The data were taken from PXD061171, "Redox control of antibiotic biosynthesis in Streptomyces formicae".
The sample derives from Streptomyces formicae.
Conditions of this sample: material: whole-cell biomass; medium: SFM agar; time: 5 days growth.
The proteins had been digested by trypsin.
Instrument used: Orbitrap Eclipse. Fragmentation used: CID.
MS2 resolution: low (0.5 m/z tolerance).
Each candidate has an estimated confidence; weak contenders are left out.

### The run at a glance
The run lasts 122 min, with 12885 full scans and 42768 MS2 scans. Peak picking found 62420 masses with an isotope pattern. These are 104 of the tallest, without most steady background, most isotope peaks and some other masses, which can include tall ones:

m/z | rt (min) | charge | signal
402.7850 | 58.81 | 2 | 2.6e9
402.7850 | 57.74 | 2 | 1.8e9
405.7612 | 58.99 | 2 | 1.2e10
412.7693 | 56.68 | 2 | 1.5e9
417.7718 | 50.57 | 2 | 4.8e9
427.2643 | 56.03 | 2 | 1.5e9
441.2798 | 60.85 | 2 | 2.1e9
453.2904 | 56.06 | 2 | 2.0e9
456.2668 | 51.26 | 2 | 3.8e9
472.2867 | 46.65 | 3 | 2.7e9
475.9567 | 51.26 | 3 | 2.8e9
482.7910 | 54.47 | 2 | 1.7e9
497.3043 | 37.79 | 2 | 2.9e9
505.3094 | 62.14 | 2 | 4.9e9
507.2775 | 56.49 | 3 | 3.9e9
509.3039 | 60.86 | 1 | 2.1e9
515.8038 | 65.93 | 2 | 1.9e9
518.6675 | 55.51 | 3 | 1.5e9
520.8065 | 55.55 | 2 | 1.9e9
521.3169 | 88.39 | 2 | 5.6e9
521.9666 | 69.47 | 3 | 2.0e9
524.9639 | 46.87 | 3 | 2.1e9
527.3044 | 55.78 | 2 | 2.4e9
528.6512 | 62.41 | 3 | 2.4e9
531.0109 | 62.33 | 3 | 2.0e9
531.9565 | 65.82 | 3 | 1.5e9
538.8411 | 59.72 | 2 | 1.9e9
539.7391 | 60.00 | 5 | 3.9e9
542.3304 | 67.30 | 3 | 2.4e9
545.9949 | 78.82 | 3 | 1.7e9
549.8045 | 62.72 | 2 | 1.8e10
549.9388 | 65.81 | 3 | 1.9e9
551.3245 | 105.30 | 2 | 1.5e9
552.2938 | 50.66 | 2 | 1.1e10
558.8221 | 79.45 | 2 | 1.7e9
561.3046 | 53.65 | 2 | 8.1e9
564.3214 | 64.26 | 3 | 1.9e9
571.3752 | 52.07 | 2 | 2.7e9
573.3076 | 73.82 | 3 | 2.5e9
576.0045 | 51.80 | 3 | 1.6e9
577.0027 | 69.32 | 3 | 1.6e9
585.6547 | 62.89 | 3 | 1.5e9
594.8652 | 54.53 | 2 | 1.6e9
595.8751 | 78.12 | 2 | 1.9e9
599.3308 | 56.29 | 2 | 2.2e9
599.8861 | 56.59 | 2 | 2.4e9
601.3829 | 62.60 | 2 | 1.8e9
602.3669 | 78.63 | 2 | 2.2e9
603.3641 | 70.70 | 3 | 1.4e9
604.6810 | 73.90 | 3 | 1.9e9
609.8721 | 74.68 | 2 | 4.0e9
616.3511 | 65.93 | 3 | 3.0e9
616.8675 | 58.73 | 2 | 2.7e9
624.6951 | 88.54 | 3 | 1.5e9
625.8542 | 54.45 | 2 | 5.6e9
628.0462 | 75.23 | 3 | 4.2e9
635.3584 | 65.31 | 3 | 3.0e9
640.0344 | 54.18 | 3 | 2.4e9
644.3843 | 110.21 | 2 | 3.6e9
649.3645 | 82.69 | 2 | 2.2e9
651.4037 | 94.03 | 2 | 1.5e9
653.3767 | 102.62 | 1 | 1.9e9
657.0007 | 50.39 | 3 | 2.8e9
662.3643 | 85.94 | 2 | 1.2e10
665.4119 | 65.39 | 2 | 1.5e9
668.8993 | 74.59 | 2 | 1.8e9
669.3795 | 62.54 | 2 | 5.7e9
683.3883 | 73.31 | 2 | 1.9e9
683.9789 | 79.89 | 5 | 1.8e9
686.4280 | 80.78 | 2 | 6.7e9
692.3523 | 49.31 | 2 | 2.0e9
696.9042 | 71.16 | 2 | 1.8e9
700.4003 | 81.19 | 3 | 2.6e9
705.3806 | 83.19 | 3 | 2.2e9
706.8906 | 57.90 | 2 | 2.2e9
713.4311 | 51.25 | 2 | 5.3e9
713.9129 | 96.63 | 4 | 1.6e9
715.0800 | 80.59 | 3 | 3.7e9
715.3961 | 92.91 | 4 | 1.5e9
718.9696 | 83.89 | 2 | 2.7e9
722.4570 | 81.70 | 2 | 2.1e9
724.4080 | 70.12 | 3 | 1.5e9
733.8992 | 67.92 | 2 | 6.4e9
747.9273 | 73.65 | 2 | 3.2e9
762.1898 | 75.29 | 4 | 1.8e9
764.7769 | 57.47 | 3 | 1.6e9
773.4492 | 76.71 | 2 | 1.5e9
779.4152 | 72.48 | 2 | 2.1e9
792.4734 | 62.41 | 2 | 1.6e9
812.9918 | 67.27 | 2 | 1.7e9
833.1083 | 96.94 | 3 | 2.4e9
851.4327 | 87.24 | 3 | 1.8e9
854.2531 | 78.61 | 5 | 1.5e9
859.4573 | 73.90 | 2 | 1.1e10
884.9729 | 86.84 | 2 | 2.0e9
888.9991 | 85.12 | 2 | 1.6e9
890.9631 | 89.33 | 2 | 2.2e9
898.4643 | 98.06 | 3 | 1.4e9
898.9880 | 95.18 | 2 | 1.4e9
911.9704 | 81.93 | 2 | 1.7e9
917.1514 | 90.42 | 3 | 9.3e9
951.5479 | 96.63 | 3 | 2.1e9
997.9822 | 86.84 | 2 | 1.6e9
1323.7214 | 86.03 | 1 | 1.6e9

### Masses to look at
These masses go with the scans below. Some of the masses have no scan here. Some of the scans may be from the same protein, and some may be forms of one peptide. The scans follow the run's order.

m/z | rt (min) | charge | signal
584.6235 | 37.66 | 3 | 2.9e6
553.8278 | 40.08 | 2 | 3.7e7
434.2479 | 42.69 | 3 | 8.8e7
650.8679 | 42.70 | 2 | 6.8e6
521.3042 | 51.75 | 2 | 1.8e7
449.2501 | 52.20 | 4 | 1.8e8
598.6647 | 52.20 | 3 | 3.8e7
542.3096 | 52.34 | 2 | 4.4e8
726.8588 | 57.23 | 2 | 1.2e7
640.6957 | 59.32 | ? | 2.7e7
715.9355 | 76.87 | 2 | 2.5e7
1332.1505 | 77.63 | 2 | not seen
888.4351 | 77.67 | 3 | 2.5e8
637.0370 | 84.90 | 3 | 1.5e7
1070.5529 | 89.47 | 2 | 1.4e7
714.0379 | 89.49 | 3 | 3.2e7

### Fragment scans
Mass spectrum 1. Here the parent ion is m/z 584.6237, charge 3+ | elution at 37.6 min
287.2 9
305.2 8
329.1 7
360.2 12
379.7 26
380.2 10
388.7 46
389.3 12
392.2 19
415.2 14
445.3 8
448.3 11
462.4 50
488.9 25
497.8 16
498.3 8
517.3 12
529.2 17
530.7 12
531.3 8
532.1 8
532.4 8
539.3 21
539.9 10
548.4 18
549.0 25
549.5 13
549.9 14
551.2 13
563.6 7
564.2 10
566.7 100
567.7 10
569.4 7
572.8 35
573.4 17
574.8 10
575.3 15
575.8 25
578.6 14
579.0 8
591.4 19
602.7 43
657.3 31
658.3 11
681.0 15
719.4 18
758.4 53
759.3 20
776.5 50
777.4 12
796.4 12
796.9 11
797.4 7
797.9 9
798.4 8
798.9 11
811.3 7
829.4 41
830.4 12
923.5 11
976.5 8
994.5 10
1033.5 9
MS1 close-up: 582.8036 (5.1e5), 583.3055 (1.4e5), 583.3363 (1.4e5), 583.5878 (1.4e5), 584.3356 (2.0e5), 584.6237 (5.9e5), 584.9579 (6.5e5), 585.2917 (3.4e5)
Interpreted peaks:
y3 392.2
y4 529.2
y6 657.3
y6++ 329.1
y7 758.4
y7++ 379.7
y8 829.4
y8++ 415.2
y9 976.5
y10 1033.5
y10++ 517.3
b3 591.4
b4 719.4
b5 776.5
b5++ 388.7
b6 923.5
b6++ 462.4
b7 994.5
b7++ 497.8
b8++ 548.4
b11++ 681.0
y5-NH3 569.4
y8-H2O 811.3
b2-H2O 445.3
b3-H2O 573.4
b8-H2O++ 539.3
y9++ or b7-H2O++ 488.9
p-H2O+++ 579.0
y6 M+1 658.3
y7 M+1 759.3
b5 M+1 777.4
y8 M+1 830.4
Hits:
* (+304.21)-GTQQGFATAGHC(+57.02)GR	0.99
Protein: Putative serine protease (KY5_5594c, A0A291QG84)

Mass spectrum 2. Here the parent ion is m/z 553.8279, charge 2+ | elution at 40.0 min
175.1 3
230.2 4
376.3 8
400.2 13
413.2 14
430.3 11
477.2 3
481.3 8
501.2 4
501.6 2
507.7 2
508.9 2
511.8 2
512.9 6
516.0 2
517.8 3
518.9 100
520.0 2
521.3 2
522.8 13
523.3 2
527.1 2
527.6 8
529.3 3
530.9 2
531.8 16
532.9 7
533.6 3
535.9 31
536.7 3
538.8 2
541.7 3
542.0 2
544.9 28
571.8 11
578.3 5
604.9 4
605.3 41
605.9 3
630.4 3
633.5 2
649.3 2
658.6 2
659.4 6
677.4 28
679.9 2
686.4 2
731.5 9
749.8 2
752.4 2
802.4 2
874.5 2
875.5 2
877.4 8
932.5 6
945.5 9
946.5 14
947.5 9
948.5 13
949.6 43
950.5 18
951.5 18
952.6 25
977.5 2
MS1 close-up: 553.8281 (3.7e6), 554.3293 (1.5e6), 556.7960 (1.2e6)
Interpreted peaks:
y1 175.1
y4 430.3
y5 529.3
y6 630.4
y7 731.5
b1 376.3
b2 477.2
b3 578.3
b4 677.4
b7 932.5
y4-NH3 413.2
b4-H2O 659.4
p-H2O++ 544.9
Hits:
* (+304.21)-ATTVPGTR	0.95
Protein: D-alanyl-D-alanine carboxypeptidase (KY5_2768c, A0A291Q8D9)

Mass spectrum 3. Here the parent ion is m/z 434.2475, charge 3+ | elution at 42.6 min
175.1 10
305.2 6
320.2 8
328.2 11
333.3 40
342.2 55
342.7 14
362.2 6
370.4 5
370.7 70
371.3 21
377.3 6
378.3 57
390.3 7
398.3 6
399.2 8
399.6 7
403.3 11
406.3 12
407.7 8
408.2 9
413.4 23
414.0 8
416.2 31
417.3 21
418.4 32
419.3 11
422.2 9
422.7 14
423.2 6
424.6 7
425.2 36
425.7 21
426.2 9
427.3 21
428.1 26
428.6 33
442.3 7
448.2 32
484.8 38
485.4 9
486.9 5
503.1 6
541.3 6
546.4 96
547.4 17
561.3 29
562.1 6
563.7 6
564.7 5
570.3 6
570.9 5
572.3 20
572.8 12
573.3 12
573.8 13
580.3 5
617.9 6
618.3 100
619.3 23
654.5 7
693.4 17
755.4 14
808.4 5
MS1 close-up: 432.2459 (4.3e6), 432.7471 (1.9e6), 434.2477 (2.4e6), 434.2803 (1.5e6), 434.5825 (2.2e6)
Interpreted peaks:
y1 175.1
y3 333.3
y4 448.2
y5 561.3
y6 618.3
y7 755.4
y7++ 378.3
y8++ 442.3
b1 418.4
b2 546.4
b3++ 342.2
b4++ 370.7
b5++ 427.3
b6++ 484.8
b8++ 563.7
a1 390.3
p-H2O+++ 428.6
b1 M+1 419.3
b2 M+1 547.4
y5 M+1 562.1
y6 M+1 619.3
Hits:
* (+304.21)-IQHGLDASR	0.99
Protein: MutT-like protein (KY5_2559c, A0A291Q7V8)

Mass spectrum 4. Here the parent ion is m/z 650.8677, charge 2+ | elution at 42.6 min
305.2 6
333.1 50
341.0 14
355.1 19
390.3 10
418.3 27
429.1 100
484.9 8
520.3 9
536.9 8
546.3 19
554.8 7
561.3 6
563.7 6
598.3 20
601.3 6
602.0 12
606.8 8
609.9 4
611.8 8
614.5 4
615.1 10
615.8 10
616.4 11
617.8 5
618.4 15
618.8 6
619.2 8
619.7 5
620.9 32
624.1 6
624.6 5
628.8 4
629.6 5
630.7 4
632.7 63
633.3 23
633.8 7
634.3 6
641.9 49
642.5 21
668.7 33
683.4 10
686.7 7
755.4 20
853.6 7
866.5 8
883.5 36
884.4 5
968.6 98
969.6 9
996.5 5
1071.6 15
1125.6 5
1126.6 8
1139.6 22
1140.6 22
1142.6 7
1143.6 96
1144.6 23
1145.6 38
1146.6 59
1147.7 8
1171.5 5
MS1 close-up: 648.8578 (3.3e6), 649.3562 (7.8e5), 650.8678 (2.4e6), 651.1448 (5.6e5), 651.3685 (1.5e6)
The same neutral mass as scan 3, at another charge and at about the same time. Shared peaks include scan 3's b1, b2, y3, y5, y6 and y7.
Interpreted peaks:
y3 333.1
y5 561.3
y6 618.4
y7 755.4
y8 883.5
b1 418.3
b2 546.3
b3 683.4
b5 853.6
b6 968.6
b7++ 520.3
b8 1126.6
y6-NH3 601.3
y8-NH3 866.5
a1 390.3
p-H2O++ 641.9
y8 M+1 884.4
b6 M+1 969.6
Hits:
* (+304.21)-IQHGLDASR	0.99
Protein: MutT-like protein (KY5_2559c, A0A291Q7V8)

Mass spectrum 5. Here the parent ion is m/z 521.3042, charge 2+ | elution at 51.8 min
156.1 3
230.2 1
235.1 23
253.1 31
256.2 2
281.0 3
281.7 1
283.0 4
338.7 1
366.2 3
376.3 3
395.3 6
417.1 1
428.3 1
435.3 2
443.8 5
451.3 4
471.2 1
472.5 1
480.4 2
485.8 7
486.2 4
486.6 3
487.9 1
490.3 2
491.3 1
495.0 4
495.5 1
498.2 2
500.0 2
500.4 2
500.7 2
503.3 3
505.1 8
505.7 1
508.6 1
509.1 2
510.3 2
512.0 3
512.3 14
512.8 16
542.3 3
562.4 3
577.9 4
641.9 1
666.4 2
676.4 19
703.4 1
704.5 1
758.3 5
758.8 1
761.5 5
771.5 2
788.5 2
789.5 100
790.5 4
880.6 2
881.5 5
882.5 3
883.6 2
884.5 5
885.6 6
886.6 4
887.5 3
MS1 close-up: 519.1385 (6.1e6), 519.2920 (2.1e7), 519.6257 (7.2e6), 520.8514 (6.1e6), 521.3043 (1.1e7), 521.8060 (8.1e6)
Interpreted peaks:
y1 156.1
y2 253.1
y3 366.2
b3 562.4
b4 676.4
b5 789.5
b6 886.6
y2-H2O 235.1
a2 435.3
a5 761.5
p-H2O++ 512.3
b5 M+1 790.5
Hits:
* (+304.21)-GTVNLPH	0.95
Protein: Large ribosomal subunit protein uL1 (rplA, A0A291QDL4)

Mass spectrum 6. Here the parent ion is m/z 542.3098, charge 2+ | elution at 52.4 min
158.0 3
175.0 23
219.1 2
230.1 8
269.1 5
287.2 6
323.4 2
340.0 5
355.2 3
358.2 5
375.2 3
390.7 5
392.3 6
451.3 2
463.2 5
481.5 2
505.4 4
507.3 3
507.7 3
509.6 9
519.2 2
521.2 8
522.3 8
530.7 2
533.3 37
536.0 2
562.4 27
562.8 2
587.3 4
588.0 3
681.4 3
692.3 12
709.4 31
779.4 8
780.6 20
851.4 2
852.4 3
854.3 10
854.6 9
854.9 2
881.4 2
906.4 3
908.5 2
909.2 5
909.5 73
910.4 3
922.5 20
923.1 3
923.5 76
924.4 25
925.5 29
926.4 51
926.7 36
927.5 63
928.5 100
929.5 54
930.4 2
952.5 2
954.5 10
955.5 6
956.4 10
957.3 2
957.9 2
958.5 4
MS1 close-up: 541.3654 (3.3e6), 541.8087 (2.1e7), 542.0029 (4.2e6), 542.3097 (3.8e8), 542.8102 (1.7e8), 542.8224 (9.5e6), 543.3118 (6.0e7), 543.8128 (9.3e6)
Interpreted peaks:
y1 175.0
y3 375.2
y4 522.3
y6 692.3
b1 392.3
b2 463.2
b3 562.4
b4 709.4
b5 780.6
b6 909.5
y1-NH3 158.0
y2-NH3 287.2
y3-NH3 358.2
a4 681.4
p-H2O++ 533.3
b6 M+1 910.4
Hits:
* (+304.21)-SAVFAER	0.99
Protein: ATPase involved in DNA repair (KY5_1296, A0A291Q4B5)

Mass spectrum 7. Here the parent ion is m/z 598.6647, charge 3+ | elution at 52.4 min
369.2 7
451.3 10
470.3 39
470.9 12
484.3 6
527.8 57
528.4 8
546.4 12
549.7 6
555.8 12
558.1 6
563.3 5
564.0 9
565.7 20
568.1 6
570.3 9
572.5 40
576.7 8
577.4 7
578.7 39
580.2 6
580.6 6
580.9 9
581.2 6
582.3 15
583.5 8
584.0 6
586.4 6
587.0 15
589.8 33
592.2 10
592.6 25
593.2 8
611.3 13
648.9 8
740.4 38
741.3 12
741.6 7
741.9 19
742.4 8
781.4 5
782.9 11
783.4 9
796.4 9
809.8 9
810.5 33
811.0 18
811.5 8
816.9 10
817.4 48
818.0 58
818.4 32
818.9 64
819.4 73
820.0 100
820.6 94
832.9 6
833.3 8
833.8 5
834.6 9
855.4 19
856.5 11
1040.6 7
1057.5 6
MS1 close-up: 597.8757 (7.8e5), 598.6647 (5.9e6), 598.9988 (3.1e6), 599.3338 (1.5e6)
Interpreted peaks:
y4 611.3
y5 740.4
y6 855.4
y8 1057.5
b1++ 369.2
b3++ 470.3
b4++ 527.8
b5++ 592.2
b6++ 648.9
b7++ 741.9
b8++ 810.5
a2 796.4
y5 M+1 741.3
y6 M+1 856.5
Hits:
* (+304.21)-K(+304.21)SDDELWHR	0.99
Protein: ATPase involved in DNA repair (KY5_1296, A0A291Q4B5)

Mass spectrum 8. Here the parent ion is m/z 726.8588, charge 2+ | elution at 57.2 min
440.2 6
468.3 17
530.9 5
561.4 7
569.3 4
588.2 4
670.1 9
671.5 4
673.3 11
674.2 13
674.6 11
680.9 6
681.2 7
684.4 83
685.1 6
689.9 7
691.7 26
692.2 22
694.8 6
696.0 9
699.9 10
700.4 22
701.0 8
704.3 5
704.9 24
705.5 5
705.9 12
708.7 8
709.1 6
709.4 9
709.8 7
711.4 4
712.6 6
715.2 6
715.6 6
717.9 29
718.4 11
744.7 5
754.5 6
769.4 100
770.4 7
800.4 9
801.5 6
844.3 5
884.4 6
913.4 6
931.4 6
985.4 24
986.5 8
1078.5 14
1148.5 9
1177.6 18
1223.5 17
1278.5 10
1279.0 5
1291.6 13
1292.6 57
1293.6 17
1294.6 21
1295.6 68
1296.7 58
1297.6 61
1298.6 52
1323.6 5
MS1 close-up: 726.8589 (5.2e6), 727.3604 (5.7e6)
Interpreted peaks:
y6 769.4
y7 884.4
y8 985.4
b1 468.3
b2 569.3
b3 684.4
b4 844.3
b5 931.4
b6 1078.5
b7 1177.6
b8 1278.5
b5-H2O 913.4
p-H2O++ 717.9
y6 M+1 770.4
y8 M+1 986.5
Hits:
* (+304.21)-YTDC(+57.02)SFVTR	0.99
Protein: Uncharacterized protein (KY5_3835, A0A291QBL0)

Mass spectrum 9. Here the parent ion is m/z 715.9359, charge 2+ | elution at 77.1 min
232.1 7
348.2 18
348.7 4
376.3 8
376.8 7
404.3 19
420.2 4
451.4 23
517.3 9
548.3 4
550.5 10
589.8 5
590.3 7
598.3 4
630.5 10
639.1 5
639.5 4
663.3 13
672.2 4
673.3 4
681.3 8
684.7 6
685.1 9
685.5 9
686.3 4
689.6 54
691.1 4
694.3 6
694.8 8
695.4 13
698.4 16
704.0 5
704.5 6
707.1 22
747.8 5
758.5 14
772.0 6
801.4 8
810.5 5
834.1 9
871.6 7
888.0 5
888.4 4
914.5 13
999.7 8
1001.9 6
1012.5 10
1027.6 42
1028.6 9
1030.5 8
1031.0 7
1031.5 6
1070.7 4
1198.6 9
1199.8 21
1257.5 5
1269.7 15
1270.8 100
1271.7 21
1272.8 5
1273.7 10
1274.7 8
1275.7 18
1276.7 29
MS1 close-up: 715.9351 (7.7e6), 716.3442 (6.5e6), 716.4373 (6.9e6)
Interpreted peaks:
y2 232.1
y6 673.3
y7 801.4
y8 914.5
y9 1027.6
b1 404.3
b2 517.3
b3 630.5
b4 758.5
b5 871.6
b6 999.7
b7 1070.7
b8 1199.8
a1 376.3
p-H2O++ 707.1
y9 M+1 1028.6
Hits:
* (+304.21)-VLLQLQAEGR	0.99
Protein: D-alanyl-D-alanine carboxypeptidase (KY5_2768c, A0A291Q8D9)

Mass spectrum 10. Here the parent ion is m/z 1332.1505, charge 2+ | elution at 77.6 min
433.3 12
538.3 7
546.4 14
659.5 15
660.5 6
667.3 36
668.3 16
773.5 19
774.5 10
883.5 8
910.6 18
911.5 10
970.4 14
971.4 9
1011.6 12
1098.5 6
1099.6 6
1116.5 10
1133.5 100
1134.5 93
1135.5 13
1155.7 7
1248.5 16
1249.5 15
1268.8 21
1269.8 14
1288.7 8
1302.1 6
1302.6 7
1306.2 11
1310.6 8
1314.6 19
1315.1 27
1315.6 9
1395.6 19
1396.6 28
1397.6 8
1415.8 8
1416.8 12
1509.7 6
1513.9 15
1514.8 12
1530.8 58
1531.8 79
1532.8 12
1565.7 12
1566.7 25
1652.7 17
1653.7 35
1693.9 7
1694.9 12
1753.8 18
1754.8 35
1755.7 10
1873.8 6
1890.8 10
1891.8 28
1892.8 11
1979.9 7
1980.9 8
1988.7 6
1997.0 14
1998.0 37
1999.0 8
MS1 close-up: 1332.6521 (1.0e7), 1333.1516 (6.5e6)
Interpreted peaks:
y4 538.3
y5 667.3
y7 883.5
y8 970.4
y9 1133.5
y10 1248.5
y11 1395.6
y13 1565.7
y14 1652.7
y15 1753.8
y16 1890.8
b1 433.3
b2 546.4
b3 659.5
b4 773.5
b5 910.6
b6 1011.6
b7 1098.5
b8 1155.7
b9 1268.8
b10 1415.8
b11 1530.8
b12 1693.9
b15 1997.0
y9-NH3 1116.5
y16-NH3 1873.8
b11-NH3 1513.9
b15-NH3 1979.9
b3 M+1 660.5
y5 M+1 668.3
b4 M+1 774.5
b5 M+1 911.5
y8 M+1 971.4
y10 M+1 1249.5
b9 M+1 1269.8
b11-NH3 M+1 1514.8
b15-NH3 M+1 1980.9
Hits:
* (+304.21)-QILNHTSGIFDYSTDEEFSR	0.99
Protein: D-alanyl-D-alanine carboxypeptidase (KY5_2768c, A0A291Q8D9)

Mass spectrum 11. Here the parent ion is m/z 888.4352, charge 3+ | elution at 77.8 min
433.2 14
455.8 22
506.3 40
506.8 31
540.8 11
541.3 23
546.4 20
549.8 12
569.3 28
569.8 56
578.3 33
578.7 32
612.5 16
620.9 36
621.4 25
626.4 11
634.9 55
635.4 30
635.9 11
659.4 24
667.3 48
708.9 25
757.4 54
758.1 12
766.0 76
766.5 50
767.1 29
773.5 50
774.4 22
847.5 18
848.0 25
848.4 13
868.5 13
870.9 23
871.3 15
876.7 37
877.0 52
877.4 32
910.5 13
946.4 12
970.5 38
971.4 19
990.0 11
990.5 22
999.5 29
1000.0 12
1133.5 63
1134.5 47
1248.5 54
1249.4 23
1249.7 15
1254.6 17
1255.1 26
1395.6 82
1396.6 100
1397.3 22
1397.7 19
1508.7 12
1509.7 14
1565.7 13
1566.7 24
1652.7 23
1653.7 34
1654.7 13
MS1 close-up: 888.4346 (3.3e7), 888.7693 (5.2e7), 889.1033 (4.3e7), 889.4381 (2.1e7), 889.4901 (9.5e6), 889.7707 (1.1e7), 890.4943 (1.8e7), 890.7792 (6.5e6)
The same neutral mass as scan 10, in a different charge state and at about the same time. Recurring here: that scan's b5, y5, y8, y9, y10, y11, y13 and y14.
Interpreted peaks:
y5 667.3
y8 970.5
y9 1133.5
y10 1248.5
y11 1395.6
y12 1508.7
y13 1565.7
y14 1652.7
y15++ 877.4
b1 433.2
b2 546.4
b3 659.4
b4 773.5
b5 910.5
b5++ 455.8
b6++ 506.3
b7++ 549.8
b8++ 578.3
b9++ 634.9
b10++ 708.9
b11++ 766.0
b12++ 847.5
y15-H2O++ 868.5
b15-H2O++ 990.0
b4 M+1 774.4
y8 M+1 971.4
y9 M+1 1134.5
y10 M+1 1249.4
Hits:
* (+304.21)-QILNHTSGIFDYSTDEEFSR	0.99
Protein: D-alanyl-D-alanine carboxypeptidase (KY5_2768c, A0A291Q8D9)

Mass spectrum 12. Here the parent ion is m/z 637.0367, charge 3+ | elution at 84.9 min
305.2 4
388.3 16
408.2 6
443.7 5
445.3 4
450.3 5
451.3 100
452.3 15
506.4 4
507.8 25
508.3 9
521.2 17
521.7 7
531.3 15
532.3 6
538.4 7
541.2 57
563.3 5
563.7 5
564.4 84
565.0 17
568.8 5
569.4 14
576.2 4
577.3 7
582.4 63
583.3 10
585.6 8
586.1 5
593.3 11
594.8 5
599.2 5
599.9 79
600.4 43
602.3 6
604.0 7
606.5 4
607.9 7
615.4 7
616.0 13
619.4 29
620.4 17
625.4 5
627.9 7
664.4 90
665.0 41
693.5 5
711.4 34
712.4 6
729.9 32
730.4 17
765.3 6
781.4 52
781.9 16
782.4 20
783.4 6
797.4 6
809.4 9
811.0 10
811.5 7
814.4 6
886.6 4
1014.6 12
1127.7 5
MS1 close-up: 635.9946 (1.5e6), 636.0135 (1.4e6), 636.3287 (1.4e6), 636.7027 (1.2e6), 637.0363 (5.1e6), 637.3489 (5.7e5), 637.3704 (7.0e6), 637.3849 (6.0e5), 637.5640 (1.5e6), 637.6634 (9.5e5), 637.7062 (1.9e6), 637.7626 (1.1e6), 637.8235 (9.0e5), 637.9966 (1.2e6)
Interpreted peaks:
y1 451.3
y2 582.4
y3 711.4
y4 782.4
b2 531.3
b5 886.6
b5++ 443.7
b6 1014.6
b6++ 507.8
b7 1127.7
b7++ 564.4
b8++ 599.9
b9++ 664.4
b10++ 729.9
y3-H2O 693.5
a3 600.4
y1 M+1 452.3
b2 M+1 532.3
y2 M+1 583.3
y3 M+1 712.4
y4 M+1 783.4
Hits:
* (+304.21)-LLPEEQLAEMK(+304.21)	0.99
Protein: a variant or close relative of D-alanyl-D-alanine carboxypeptidase (KY5_2768c, A0A291Q8D9)

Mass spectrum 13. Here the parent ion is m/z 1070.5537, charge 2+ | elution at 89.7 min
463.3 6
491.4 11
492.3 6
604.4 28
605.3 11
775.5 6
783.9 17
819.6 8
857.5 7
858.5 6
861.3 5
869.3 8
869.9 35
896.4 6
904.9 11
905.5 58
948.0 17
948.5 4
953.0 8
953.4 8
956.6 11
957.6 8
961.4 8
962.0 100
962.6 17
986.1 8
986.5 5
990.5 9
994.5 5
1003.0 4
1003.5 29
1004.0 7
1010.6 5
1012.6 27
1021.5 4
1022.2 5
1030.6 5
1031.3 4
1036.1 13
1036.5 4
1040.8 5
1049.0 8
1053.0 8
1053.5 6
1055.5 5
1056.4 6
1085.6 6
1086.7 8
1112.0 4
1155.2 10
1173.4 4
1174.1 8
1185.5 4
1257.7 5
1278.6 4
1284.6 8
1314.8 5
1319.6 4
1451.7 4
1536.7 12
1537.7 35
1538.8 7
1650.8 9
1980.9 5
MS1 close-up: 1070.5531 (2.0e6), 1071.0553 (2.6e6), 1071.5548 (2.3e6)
Interpreted peaks:
y11 1055.5
y16 1536.7
b1 491.4
b2 604.4
b5 857.5
b6 956.6
b7 1085.6
b15++ 904.9
b16++ 962.0
a1 463.3
a12 1537.7
b2 M+1 605.3
b6 M+1 957.6
Hits:
* (+304.21)-WLPGVVEGNGHDGDAITV	0.99
Protein: D-alanyl-D-alanine carboxypeptidase (KY5_2768c, A0A291Q8D9)

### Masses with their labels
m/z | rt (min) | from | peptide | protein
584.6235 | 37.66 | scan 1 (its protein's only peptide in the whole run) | (+304.21)-GTQQGFATAGHC(+57.02)GR | Putative serine protease (A0A291QG84) (rests on one peptide)
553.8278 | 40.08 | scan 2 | (+304.21)-ATTVPGTR | D-alanyl-D-alanine carboxypeptidase (A0A291Q8D9)
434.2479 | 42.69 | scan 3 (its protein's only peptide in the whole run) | (+304.21)-IQHGLDASR | MutT-like protein (A0A291Q7V8) (rests on one peptide)
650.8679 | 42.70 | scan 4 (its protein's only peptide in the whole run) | (+304.21)-IQHGLDASR | MutT-like protein (A0A291Q7V8) (rests on one peptide)
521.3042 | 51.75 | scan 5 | (+304.21)-GTVNLPH | rplA
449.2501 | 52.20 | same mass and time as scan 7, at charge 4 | (+304.21)-K(+304.21)SDDELWHR | ATPase involved in DNA repair (A0A291Q4B5)
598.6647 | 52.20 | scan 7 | (+304.21)-K(+304.21)SDDELWHR | ATPase involved in DNA repair (A0A291Q4B5)
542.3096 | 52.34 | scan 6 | (+304.21)-SAVFAER | ATPase involved in DNA repair (A0A291Q4B5)
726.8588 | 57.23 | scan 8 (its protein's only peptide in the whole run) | (+304.21)-YTDC(+57.02)SFVTR | Uncharacterized protein (A0A291QBL0) (rests on one peptide)
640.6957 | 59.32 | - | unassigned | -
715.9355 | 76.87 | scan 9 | (+304.21)-VLLQLQAEGR | D-alanyl-D-alanine carboxypeptidase (A0A291Q8D9)
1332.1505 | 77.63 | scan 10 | (+304.21)-QILNHTSGIFDYSTDEEFSR | D-alanyl-D-alanine carboxypeptidase (A0A291Q8D9)
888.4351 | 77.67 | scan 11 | (+304.21)-QILNHTSGIFDYSTDEEFSR | D-alanyl-D-alanine carboxypeptidase (A0A291Q8D9)
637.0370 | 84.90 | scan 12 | (+304.21)-LLPEEQLAEMK(+304.21) | a variant or close relative of D-alanyl-D-alanine carboxypeptidase (A0A291Q8D9)
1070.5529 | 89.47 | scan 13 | (+304.21)-WLPGVVEGNGHDGDAITV | D-alanyl-D-alanine carboxypeptidase (A0A291Q8D9)
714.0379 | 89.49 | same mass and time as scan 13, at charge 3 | (+304.21)-WLPGVVEGNGHDGDAITV | D-alanyl-D-alanine carboxypeptidase (A0A291Q8D9)

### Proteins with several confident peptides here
- Scans 2, 9, 10, 11, 12 and 13: 5 peptides of D-alanyl-D-alanine carboxypeptidase (KY5_2768c, A0A291Q8D9) or of its close relatives.
- Scans 6 and 7: 2 peptides of ATPase involved in DNA repair (KY5_1296, A0A291Q4B5). These scans cover residues 165-173 and 263-269 of its 410 residues.